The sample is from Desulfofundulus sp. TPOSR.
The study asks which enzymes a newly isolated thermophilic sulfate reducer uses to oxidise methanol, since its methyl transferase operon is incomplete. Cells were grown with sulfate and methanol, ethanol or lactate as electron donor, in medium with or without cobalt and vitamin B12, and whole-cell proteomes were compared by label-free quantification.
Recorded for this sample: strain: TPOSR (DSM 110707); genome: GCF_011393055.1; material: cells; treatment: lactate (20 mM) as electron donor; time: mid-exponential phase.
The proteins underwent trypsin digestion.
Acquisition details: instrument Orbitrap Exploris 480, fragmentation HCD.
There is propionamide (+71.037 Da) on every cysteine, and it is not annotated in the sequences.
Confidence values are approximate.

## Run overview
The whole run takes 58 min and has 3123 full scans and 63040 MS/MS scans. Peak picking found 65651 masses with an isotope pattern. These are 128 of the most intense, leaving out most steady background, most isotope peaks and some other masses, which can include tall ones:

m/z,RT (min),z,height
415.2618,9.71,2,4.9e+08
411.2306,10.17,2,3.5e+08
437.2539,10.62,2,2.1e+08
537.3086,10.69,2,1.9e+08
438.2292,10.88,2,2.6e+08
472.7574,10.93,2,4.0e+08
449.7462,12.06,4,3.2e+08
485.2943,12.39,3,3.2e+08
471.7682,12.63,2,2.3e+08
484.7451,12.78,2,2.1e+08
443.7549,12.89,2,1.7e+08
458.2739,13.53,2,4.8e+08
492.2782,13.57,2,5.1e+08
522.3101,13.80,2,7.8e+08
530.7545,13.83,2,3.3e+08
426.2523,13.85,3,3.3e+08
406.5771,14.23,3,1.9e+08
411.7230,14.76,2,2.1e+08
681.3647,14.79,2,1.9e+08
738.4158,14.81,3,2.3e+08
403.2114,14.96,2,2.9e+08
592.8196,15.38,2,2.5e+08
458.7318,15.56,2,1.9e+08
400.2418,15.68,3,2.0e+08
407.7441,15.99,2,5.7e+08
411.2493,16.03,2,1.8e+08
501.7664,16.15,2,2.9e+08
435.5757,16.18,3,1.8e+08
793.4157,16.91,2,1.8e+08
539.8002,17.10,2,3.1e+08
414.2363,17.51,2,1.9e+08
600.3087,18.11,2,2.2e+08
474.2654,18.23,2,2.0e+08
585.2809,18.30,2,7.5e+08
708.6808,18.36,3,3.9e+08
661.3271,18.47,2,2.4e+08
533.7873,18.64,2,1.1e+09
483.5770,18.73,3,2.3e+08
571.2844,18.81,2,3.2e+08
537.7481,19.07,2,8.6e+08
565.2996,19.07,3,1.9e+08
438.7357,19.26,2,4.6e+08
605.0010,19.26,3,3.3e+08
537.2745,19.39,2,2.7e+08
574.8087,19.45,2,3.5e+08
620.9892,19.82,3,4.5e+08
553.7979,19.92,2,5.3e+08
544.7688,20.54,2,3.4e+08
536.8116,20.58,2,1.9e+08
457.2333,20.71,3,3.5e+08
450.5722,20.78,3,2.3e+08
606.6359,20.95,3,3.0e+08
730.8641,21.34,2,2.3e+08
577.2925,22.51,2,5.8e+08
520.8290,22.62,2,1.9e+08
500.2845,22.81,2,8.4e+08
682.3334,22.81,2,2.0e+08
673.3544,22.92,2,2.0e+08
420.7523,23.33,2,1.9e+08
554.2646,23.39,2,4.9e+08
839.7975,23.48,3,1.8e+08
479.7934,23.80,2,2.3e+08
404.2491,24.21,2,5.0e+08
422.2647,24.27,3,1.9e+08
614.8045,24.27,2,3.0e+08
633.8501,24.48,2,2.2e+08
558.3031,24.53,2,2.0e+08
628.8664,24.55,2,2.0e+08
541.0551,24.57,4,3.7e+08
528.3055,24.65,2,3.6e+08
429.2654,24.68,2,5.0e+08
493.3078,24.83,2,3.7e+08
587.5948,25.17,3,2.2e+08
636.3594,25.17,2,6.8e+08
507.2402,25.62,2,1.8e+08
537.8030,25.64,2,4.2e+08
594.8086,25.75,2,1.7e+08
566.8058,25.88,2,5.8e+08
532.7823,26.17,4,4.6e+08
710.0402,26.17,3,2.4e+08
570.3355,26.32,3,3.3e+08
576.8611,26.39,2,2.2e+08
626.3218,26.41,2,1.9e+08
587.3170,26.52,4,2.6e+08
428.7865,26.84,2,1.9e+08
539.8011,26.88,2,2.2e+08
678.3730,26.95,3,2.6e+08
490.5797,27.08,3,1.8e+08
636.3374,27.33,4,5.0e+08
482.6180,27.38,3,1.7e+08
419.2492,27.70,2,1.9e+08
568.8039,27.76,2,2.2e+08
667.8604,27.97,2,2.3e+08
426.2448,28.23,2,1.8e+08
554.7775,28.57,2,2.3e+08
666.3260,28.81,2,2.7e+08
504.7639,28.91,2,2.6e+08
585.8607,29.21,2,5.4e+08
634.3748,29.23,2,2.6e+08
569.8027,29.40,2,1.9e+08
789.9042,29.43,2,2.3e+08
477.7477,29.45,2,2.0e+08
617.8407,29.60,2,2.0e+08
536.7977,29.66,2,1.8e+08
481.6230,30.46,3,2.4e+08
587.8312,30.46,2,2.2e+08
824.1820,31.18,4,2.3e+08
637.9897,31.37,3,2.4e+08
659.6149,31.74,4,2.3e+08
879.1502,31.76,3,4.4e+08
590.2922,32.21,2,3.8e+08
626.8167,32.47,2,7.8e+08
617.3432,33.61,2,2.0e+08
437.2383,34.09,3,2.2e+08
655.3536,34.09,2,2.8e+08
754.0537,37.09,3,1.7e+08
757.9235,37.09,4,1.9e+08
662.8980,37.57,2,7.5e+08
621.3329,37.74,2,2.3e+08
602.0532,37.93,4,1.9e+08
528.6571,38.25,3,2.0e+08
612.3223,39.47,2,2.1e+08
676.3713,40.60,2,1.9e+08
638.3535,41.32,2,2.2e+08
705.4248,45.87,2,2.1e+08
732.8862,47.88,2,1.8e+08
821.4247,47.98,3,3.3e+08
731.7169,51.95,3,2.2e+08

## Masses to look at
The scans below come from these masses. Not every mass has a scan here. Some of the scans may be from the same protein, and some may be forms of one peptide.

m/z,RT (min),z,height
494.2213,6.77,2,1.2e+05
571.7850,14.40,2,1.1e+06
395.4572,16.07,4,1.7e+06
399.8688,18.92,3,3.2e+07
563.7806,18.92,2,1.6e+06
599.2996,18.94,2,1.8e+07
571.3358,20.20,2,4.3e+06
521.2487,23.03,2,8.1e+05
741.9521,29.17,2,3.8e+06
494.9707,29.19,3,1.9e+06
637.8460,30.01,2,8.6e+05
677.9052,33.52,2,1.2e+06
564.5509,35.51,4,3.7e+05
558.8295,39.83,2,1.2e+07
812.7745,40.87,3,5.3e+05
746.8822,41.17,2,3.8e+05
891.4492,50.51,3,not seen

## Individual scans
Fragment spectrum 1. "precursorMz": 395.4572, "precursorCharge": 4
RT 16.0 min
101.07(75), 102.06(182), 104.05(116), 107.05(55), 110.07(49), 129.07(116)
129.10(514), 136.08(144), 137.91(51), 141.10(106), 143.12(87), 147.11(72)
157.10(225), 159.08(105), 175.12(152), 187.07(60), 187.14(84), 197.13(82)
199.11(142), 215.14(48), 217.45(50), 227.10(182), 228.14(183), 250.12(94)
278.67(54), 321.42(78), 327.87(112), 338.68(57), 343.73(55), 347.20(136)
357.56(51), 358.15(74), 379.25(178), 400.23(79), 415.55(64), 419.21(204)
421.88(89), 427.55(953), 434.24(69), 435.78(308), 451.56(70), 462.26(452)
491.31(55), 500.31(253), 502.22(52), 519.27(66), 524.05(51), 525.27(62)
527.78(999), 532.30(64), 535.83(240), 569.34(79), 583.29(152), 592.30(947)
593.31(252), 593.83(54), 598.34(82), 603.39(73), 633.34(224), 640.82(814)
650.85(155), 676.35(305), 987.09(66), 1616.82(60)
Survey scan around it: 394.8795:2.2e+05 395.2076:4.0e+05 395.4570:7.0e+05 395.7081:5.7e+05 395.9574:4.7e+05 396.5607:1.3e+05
Identified fragments: 101.07 is a2, 102.06 is imm E, 104.05 is imm M, 110.07 is imm H, 129.07 is b2, 129.10 is GV-CO internal, 157.10 is GV internal, 175.12 is y1, 199.11 is PE-CO internal, 227.10 is PE internal, 228.14 is b3, 278.67 is y5++, 338.68 is y6-NH3++, 347.20 is y6++, 358.15 is PEM internal, 400.23 is y4, 427.55 is y11+++, 462.26 is y8++, 519.27 is y9-NH3++, 525.27 is b6, 527.78 is y9++, 583.29 is y10-H2O++, 592.30 is y10++, 640.82 is y11++, 676.35 is y12++
Candidates:
#1 AGVAPEMMVHRGPAR [firm]

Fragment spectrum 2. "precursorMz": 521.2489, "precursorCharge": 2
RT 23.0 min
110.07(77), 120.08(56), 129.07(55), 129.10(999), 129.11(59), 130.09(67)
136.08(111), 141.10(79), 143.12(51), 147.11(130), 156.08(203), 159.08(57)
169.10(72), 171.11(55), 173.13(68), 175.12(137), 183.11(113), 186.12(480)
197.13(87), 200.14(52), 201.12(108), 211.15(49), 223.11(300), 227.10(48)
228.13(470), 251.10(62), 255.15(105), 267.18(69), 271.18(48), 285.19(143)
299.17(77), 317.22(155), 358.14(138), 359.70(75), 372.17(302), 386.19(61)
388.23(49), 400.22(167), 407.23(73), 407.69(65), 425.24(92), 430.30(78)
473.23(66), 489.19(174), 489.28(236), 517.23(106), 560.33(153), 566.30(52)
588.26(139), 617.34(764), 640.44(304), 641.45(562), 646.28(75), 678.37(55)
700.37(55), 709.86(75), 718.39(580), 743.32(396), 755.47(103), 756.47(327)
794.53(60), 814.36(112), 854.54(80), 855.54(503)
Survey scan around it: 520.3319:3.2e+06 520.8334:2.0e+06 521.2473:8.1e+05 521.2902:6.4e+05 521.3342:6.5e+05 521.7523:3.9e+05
Relative to scan 1, the neutral mass is about 537.32 Da lighter. Recurring here: scan 1's b2 and b3. Shifted by that mass, divided by the ion's charge: that scan's y11++ to 372.17 (y6++ here), y12++ to 407.69 (y7++ here).
Identified fragments: 110.07 is imm H, 129.07 is b2, 156.08 is y1, 200.14 is a3, 228.13 is b3, 255.15 is y2, 271.18 is a4, 299.17 is b4, 358.14 is PEM internal, 372.17 is y6++, 386.19 is y3, 407.69 is y7++, 489.19 is PEMM internal, 517.23 is y4, 588.26 is PEMMV internal, 646.28 is y5, 743.32 is y6, 814.36 is y7
Candidates:
#1 AGVAPEMMVH [firm]

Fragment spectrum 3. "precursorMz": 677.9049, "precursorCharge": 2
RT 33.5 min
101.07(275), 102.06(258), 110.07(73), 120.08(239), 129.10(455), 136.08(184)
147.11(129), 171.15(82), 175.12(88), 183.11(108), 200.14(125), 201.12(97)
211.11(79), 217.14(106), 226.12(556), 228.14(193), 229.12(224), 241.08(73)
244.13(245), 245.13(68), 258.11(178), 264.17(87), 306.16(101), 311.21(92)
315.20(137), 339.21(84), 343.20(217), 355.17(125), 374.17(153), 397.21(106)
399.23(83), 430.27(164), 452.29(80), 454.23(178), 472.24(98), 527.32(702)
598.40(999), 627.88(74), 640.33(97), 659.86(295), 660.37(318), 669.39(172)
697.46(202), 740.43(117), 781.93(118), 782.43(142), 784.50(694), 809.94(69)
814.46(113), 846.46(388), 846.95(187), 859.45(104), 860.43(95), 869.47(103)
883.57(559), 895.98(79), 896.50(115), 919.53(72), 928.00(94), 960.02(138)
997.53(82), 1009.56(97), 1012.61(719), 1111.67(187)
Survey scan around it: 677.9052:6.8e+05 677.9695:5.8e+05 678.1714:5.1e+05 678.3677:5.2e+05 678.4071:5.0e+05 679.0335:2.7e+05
Identified fragments: 102.06 is imm E, 129.10 is y1-H2O, 147.11 is y1, 226.12 is b3-H2O, 244.13 is b3, 315.20 is a4, 343.20 is b4, 452.29 is PAGLL internal, 454.23 is b5-H2O, 472.24 is b5, 598.40 is y6, 640.33 is b7-H2O, 669.39 is prec-NH3++, 697.46 is y7, 784.50 is y8, 883.57 is y9, 1012.61 is y10, 1111.67 is y11
Candidates:
#1 GSVVEVSVPAGLLK [firm]

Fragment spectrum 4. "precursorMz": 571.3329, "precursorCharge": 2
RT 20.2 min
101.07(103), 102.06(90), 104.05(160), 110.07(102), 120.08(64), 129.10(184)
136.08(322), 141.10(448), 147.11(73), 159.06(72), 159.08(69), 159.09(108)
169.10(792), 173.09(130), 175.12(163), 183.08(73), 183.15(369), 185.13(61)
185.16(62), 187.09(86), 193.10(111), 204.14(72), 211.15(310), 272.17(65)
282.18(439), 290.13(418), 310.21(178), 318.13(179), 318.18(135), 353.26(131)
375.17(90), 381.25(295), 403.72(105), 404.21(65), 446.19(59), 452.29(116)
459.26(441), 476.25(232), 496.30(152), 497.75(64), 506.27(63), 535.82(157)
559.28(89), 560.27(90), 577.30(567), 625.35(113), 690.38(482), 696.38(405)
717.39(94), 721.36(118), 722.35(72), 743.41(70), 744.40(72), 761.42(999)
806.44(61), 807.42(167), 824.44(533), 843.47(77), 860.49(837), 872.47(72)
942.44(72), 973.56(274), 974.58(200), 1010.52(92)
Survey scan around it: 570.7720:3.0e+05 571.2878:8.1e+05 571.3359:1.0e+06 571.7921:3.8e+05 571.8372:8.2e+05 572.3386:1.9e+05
Identified fragments: 129.10 is y1-H2O, 141.10 is a2, 147.11 is y1, 159.08 is TG internal, 169.10 is b2, 183.15 is PI-CO internal, 185.13 is AI internal, 204.14 is y2, 211.15 is PI internal, 282.18 is b3, 310.21 is PIV internal, 318.18 is y3, 353.26 is a4, 381.25 is b4, 452.29 is b5, 476.25 is y5, 535.82 is y11++, 559.28 is y6-H2O, 560.27 is y6-NH3, 577.30 is y6, 690.38 is y7, 743.41 is y8-H2O, 761.42 is y8, 843.47 is y9-NH3, 860.49 is y9, 973.56 is y10
Candidates:
#1 APIVAITGTNGK [firm]
Further peaks fit a co-eluting peptide: MWQAEAHIR, charge 2, m/z 571.28; its peaks: 175.12 is y1, 318.13 is b2, 446.19 is b3, 496.30 is y4, 625.35 is y5, 696.38 is y6, 824.44 is y7, 1010.52 is y8

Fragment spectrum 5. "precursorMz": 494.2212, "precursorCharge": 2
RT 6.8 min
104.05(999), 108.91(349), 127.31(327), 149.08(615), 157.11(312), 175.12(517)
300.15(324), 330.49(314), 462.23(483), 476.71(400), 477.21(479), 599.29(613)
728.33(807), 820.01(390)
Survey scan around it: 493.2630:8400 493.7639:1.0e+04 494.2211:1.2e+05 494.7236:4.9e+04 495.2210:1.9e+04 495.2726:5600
Identified fragments: 104.05 is imm M, 157.11 is y1-H2O, 175.12 is y1, 300.15 is y5++, 462.23 is y4, 599.29 is y5, 728.33 is y6
Candidates:
#1 MQEHATDR [firm]

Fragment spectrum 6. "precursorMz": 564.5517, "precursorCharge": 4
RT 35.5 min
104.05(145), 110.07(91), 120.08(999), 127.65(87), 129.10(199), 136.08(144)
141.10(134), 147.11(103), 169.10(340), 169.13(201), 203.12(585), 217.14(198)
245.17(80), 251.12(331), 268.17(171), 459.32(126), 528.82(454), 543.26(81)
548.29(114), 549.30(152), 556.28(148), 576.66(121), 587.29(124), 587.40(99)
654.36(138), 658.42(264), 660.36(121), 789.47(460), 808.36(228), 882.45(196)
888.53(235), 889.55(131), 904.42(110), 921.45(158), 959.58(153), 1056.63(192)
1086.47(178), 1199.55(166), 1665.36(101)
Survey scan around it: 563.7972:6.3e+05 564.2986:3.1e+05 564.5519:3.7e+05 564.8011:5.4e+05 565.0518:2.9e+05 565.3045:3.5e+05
Identified fragments: 104.05 is imm M, 110.07 is imm H, 120.08 is imm F, 129.10 is y1-H2O, 141.10 is PA-CO internal, 147.11 is y1, 169.10 is PA internal, 251.12 is a2, 268.17 is GIP internal, 528.82 is y10++, 658.42 is y6, 789.47 is y7, 888.53 is y8, 959.58 is y9, 1056.63 is y10, 1086.47 is b10, 1199.55 is b11
Candidates:
#1 FMQDLHEAGGIPAVMAQLAKK [good]

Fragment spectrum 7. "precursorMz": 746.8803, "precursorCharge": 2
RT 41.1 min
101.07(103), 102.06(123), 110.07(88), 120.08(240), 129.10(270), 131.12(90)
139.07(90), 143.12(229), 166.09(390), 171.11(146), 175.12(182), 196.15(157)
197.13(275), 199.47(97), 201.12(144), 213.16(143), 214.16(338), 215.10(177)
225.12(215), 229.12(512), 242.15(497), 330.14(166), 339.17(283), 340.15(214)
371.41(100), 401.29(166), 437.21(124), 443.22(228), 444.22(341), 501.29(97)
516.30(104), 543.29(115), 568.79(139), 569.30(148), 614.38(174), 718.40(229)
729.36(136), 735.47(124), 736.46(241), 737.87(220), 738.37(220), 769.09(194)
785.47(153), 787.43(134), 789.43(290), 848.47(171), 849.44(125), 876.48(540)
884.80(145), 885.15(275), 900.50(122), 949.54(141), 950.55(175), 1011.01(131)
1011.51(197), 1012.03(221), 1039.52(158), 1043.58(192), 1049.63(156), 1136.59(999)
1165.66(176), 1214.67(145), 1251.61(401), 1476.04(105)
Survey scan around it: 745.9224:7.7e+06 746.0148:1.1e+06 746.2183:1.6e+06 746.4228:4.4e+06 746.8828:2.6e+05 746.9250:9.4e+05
Identified fragments: 101.07 is a1, 175.12 is y1, 214.16 is a2, 225.12 is b2-NH3, 242.15 is b2, 339.17 is b3-H2O, 340.15 is b3-NH3, 401.29 is y3, 437.21 is b4-NH3, 568.79 is y10++, 569.30 is y10++ isotope, 718.40 is y6, 737.87 is prec-H2O++, 738.37 is prec-NH3++, 789.43 is y7, 876.48 is y8, 1039.52 is y9, 1136.59 is y10, 1251.61 is y11
Candidates:
#1 QLDPYSAAMDIIR [firm]

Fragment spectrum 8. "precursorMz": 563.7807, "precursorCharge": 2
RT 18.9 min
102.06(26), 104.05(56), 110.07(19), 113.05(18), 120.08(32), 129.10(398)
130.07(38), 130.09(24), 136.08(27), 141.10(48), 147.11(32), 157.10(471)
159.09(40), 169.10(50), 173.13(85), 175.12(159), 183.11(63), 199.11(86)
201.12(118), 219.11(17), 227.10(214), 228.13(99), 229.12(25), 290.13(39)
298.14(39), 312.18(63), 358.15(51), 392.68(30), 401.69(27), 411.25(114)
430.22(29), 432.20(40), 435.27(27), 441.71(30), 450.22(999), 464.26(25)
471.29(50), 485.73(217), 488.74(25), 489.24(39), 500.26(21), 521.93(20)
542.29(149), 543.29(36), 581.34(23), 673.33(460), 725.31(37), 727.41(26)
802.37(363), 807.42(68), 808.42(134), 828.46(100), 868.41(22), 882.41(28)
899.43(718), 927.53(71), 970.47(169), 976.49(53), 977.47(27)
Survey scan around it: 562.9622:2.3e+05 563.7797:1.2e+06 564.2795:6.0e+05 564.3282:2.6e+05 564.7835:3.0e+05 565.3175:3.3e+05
Identified fragments: 102.06 is imm E, 104.05 is imm M, 110.07 is imm H, 129.10 is a2, 141.10 is AP-CO internal, 157.10 is b2, 169.10 is AP internal, 175.12 is y1, 199.11 is PE-CO internal, 227.10 is PE internal, 228.13 is b3, 298.14 is APE internal, 312.18 is y2, 358.15 is PEM internal, 392.68 is y6-H2O++, 401.69 is y6++, 411.25 is y3, 450.22 is y7++, 485.73 is y8++, 542.29 is y4, 673.33 is y5, 725.31 is PEMMVH internal, 802.37 is y6, 882.41 is y7-NH3, 899.43 is y7, 970.47 is y8
Candidates:
#1 GVAPEMMVHR [firm]

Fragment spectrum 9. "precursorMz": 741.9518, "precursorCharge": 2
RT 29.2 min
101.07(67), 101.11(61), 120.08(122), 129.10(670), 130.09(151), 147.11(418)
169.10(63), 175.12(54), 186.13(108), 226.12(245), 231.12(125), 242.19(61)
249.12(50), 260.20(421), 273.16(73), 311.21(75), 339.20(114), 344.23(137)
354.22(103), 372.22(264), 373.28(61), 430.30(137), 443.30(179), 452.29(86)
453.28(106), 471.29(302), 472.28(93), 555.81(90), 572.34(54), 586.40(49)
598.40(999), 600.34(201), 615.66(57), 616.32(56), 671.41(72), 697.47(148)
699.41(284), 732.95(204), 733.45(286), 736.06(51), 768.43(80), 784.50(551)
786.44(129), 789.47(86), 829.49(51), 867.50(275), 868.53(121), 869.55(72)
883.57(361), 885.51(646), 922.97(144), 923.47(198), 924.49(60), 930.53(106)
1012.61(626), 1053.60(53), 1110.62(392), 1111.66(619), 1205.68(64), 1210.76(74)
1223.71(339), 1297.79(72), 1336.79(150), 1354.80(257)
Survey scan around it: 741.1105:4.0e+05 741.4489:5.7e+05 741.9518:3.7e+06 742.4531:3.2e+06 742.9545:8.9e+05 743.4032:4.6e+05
Against scan 3, this peptide measures about 128.09 Da heavier. Shared peaks include scan 3's y1, y6, y7, y8, y9 and y10. Moved by the same mass: scan 3's b3 to 372.22 (b4 here), b4 to 471.29 (b5 here), b5 to 600.34 (b6 here).
Identified fragments: 101.11 is a1, 129.10 is y1-H2O, 130.09 is y1-NH3, 147.11 is y1, 169.10 is b2-NH3, 186.13 is b2, 226.12 is PAG internal, 242.19 is y2-H2O, 260.20 is y2, 273.16 is b3, 339.20 is PAGL internal, 344.23 is a4, 354.22 is b4-H2O, 372.22 is b4, 373.28 is y3, 430.30 is y4, 443.30 is a5, 452.29 is PAGLL internal, 453.28 is b5-H2O, 471.29 is b5, 555.81 is b12++, 572.34 is a6, 598.40 is y6, 600.34 is b6, 671.41 is a7, 697.47 is y7, 699.41 is b7, 732.95 is prec-H2O++, 733.45 is prec-NH3++, 768.43 is b8-H2O, 784.50 is y8, 786.44 is b8, 867.50 is b9-H2O, 883.57 is y9, 885.51 is b9, 1012.61 is y10, 1053.60 is b11, 1110.62 is b12, 1210.76 is y12, 1223.71 is b13, 1297.79 is y13, 1336.79 is b14, 1354.80 is y14
Candidates:
#1 KGSVVEVSVPAGLLK [firm]

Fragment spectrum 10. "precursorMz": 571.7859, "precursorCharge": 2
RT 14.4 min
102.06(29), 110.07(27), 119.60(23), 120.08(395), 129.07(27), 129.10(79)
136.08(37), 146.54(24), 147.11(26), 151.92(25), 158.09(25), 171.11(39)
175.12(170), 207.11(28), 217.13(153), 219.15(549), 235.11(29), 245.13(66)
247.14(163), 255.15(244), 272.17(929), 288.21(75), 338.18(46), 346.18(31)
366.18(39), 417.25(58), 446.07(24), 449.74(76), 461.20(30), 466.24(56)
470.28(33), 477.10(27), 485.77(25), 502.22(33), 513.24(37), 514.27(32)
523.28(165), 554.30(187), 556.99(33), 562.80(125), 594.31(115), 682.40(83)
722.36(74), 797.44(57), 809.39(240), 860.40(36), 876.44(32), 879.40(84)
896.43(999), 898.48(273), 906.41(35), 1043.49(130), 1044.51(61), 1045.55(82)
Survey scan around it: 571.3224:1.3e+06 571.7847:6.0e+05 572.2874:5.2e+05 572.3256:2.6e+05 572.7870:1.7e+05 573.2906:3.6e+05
Identified fragments: 120.08 is imm F, 136.08 is imm Y, 158.09 is y1-NH3, 175.12 is y1, 207.11 is FS-CO internal, 219.15 is a2, 235.11 is FS internal, 247.14 is b2, 338.18 is y2, 466.24 is y3, 513.24 is y8-H2O++, 594.31 is y4, 722.36 is y5, 809.39 is y6, 879.40 is y7-NH3, 896.43 is y7, 1043.49 is y8
Candidates:
#1 VFSSQQQYR [firm]

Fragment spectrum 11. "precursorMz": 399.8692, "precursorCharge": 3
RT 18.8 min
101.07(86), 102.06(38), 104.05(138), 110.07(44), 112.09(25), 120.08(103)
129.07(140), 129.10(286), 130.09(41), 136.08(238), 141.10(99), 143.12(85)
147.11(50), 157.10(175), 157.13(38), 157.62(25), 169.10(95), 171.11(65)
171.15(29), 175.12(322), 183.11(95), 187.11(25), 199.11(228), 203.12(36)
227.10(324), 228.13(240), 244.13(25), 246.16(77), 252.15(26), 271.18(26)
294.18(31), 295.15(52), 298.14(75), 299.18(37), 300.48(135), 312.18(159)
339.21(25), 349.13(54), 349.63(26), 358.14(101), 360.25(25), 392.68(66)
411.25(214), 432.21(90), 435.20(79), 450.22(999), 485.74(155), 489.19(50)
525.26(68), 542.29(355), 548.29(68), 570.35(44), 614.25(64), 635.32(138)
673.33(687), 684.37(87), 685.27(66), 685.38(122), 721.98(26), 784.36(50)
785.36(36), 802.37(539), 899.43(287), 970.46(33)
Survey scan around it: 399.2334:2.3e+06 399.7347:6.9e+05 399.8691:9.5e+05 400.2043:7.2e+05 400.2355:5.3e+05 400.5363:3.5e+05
Relative to scan 8, the neutral mass is about 71.04 Da heavier. The two peak together, so the shorter may have broken off the longer in the ion source. The peaks in common include that scan's y3, y4, y5, y6, y7, y7++, y8 and y8++. Shifted by that mass: that scan's b2 to 228.13 (b3 here), b3 to 299.18 (b4 here).
Identified fragments: 101.07 is a2, 102.06 is imm E, 104.05 is imm M, 110.07 is imm H, 112.09 is imm R-NH3, 129.07 is b2, 129.10 is GV-CO internal, 141.10 is AP-CO internal, 143.12 is VA-CO internal, 157.10 is GV internal, 169.10 is AP internal, 171.11 is VA internal, 175.12 is y1, 199.11 is PE-CO internal, 227.10 is PE internal, 228.13 is b3, 271.18 is a4, 295.15 is y2-NH3, 298.14 is APE internal, 299.18 is b4, 312.18 is y2, 358.14 is PEM internal, 392.68 is y6-H2O++, 411.25 is y3, 450.22 is y7++, 485.74 is y8++, 489.19 is PEMM internal, 525.26 is b6, 542.29 is y4, 673.33 is y5, 784.36 is y6-H2O, 802.37 is y6, 899.43 is y7, 970.46 is y8
Candidates:
#1 AGVAPEMMVHR [firm]

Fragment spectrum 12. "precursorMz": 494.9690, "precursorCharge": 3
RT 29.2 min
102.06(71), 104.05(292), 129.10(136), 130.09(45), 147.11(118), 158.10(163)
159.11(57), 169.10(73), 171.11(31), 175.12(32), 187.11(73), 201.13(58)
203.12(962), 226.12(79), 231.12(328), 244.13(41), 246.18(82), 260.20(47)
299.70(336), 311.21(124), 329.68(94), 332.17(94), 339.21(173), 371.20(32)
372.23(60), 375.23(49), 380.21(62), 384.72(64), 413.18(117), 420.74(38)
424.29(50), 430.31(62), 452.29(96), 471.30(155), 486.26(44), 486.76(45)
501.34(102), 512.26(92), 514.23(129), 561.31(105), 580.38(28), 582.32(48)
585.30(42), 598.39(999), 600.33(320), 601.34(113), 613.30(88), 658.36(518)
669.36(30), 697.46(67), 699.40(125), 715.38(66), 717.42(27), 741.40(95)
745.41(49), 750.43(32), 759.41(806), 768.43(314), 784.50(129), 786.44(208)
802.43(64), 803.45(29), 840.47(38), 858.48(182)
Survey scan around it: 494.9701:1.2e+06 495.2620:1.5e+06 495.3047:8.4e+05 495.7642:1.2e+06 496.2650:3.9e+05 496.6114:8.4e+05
The same neutral mass as scan 9, at another charge and at about the same time. Shared peaks include that scan's b7, b8, y1, y2, y4, y6, y7 and y8.
Identified fragments: 102.06 is imm E, 129.10 is y1-H2O, 130.09 is y1-NH3, 147.11 is y1, 169.10 is b2-NH3, 226.12 is PAG internal, 244.13 is GSV internal, 260.20 is y2, 299.70 is y6++, 339.21 is PAGL internal, 372.23 is b4, 384.72 is b8-H2O++, 430.31 is y4, 452.29 is PAGLL internal, 471.30 is b5, 501.34 is y5, 582.32 is b6-H2O, 598.39 is y6, 600.33 is b6, 697.46 is y7, 699.40 is b7, 768.43 is b8-H2O, 784.50 is y8, 786.44 is b8
Candidates:
#1 KGSVVEVSVPAGLLK [firm]

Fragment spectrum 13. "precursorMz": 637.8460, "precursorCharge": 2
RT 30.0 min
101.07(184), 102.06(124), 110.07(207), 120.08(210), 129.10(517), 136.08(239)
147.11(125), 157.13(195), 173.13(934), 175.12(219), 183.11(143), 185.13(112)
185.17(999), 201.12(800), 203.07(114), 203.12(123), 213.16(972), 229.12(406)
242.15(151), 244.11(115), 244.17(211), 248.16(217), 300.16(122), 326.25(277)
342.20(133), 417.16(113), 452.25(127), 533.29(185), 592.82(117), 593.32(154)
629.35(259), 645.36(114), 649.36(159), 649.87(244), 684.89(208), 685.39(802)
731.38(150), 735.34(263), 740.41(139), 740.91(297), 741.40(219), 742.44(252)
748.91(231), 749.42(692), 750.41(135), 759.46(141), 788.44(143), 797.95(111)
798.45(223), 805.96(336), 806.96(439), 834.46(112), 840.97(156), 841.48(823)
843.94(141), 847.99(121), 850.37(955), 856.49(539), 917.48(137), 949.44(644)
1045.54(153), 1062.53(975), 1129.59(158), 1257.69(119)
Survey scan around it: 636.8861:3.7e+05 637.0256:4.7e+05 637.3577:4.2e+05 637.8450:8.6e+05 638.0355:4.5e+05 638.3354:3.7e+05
Identified fragments: 175.12 is y1, 185.17 is a2, 213.16 is b2, 326.25 is b3, 417.16 is VDSD internal, 533.29 is y4, 735.34 is y6, 850.37 is y7, 949.44 is y8, 1062.53 is y9
Candidates:
#1 IVLVDSDATWR [firm]

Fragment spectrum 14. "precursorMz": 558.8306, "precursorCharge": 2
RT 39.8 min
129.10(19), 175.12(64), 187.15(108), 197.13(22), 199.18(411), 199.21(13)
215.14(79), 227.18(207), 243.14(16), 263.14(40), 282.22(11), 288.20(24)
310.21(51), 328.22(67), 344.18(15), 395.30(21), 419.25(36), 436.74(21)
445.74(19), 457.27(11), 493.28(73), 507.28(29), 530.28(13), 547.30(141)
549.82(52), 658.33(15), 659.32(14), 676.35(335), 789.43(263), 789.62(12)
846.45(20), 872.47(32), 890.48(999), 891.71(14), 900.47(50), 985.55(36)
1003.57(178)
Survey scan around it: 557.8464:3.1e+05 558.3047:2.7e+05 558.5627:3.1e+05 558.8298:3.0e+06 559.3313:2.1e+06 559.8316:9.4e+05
Identified fragments: 175.12 is y1, 187.15 is LT-CO internal, 197.13 is LT-H2O internal, 199.18 is a2, 215.14 is LT internal, 227.18 is b2, 243.14 is LE internal, 288.20 is y2, 310.21 is b3-H2O, 328.22 is b3, 344.18 is TLE internal, 419.25 is y3, 436.74 is y7-H2O++, 445.74 is y7++, 457.27 is LTLE internal, 493.28 is y8-H2O++, 530.28 is y4-NH3, 547.30 is y4, 549.82 is prec-H2O++, 658.33 is y5-H2O, 659.32 is y5-NH3, 676.35 is y5, 789.43 is y6, 872.47 is y7-H2O, 890.48 is y7, 985.55 is y8-H2O, 1003.57 is y8
Candidates:
#1 ILTLEQMLR [firm]

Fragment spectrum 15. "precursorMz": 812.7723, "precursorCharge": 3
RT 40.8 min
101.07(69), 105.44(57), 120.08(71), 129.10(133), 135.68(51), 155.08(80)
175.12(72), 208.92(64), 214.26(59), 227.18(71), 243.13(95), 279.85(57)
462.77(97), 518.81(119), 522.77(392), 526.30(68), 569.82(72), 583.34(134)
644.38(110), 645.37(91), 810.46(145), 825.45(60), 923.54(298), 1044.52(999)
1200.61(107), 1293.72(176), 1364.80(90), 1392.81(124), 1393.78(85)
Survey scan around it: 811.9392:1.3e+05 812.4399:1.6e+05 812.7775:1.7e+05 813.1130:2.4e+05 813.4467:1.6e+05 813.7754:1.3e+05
Identified fragments: 101.07 is imm Q, 155.08 is PG internal, 175.12 is y1, 227.18 is LL internal, 243.13 is IE internal, 518.81 is b9++, 522.77 is y10++, 583.34 is b10++, 644.38 is y6, 810.46 is b7, 923.54 is b8, 1044.52 is y10, 1200.61 is y12, 1293.72 is b12, 1364.80 is a13, 1392.81 is b13
Candidates:
#1 SRQPDLLIIEAGVPGMDGLEVAR [good]

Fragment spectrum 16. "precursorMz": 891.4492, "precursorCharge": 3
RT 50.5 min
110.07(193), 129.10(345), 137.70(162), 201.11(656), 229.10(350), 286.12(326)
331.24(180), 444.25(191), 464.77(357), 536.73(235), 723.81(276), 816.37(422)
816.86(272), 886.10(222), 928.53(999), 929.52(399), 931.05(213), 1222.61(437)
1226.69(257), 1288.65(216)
Identified fragments: 110.07 is imm H, 129.10 is y1-H2O, 201.11 is a2, 229.10 is b2, 286.12 is b3, 331.24 is y3, 464.77 is y9++, 723.81 is b12++, 816.37 is b15++, 928.53 is y9, 1222.61 is y23++, 1226.69 is y13
Candidates:
#1 PMGPFFM[+15.9949]QDLHEAGGIPAVMAQLAK [fair]
#2 PMGPFFMQDLH[+15.9949]EAGGIPAVMAQLAK [speculative]
#3 PMGP[+15.9949]FFMQDLHEAGGIPAVMAQLAK [speculative]
Too few site-determining ions to place the modification firmly.

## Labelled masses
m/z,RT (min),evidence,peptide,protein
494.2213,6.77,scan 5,MQEHATDR,LAO/AO transport system kinase (A0A1M6CJP0)
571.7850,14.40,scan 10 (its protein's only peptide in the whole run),VFSSQQQYR,DUF4430 domain-containing protein (A0A6N7IQQ3) (rests on one peptide)
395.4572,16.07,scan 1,AGVAPEMMVHRGPAR,ilvD
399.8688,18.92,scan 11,AGVAPEMMVHR,ilvD
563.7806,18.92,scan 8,GVAPEMMVHR,ilvD
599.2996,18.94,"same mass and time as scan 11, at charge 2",AGVAPEMMVHR,ilvD
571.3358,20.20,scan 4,APIVAITGTNGK,murD
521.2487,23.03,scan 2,AGVAPEMMVH,ilvD
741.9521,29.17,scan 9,KGSVVEVSVPAGLLK,greA
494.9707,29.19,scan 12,KGSVVEVSVPAGLLK,greA
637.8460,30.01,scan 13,IVLVDSDATWR,Stage 0 sporulation protein A homolog (A0A1M6JKL3)
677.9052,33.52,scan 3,GSVVEVSVPAGLLK,greA
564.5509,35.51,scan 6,FMQDLHEAGGIPAVMAQLAKK,ilvD
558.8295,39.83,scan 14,ILTLEQMLR,greA
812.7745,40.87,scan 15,SRQPDLLIIEAGVPGMDGLEVAR,Stage 0 sporulation protein A homolog (A0A1M6JKL3)
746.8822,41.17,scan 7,QLDPYSAAMDIIR,LAO/AO transport system kinase (A0A1M6CJP0)
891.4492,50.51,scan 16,PMGPFFM[+15.9949]QDLHEAGGIPAVMAQLAK (site uncertain),ilvD

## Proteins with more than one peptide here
- Scans 1, 2, 6, 8, 11 and 16: 6 peptides of Dihydroxy-acid dehydratase (ilvD, A0A6N7INU7, Desulfofundulus thermobenzoicus). These scans cover residues 305-330 and 390-404 of its 552 residues.
- Scans 3, 9, 12 and 14: 3 peptides of Transcription elongation factor GreA (greA, A0A1M6JXJ7, Desulfofundulus thermosubterraneus). These scans cover residues 64-72 and 136-150 of its 157 residues.
- Scans 5 and 7: 2 peptides of LAO/AO transport system kinase (SAMN02745219_00705, A0A1M6CJP0, Desulfofundulus thermosubterraneus). These scans cover residues 98-105 and 293-305 of its 314 residues.
- Scans 13 and 15: 2 peptides of Stage 0 sporulation protein A homolog (SAMN02745219_02633, A0A1M6JKL3, Desulfofundulus thermosubterraneus). These scans cover residues 6-16 and 46-68 of its 193 residues.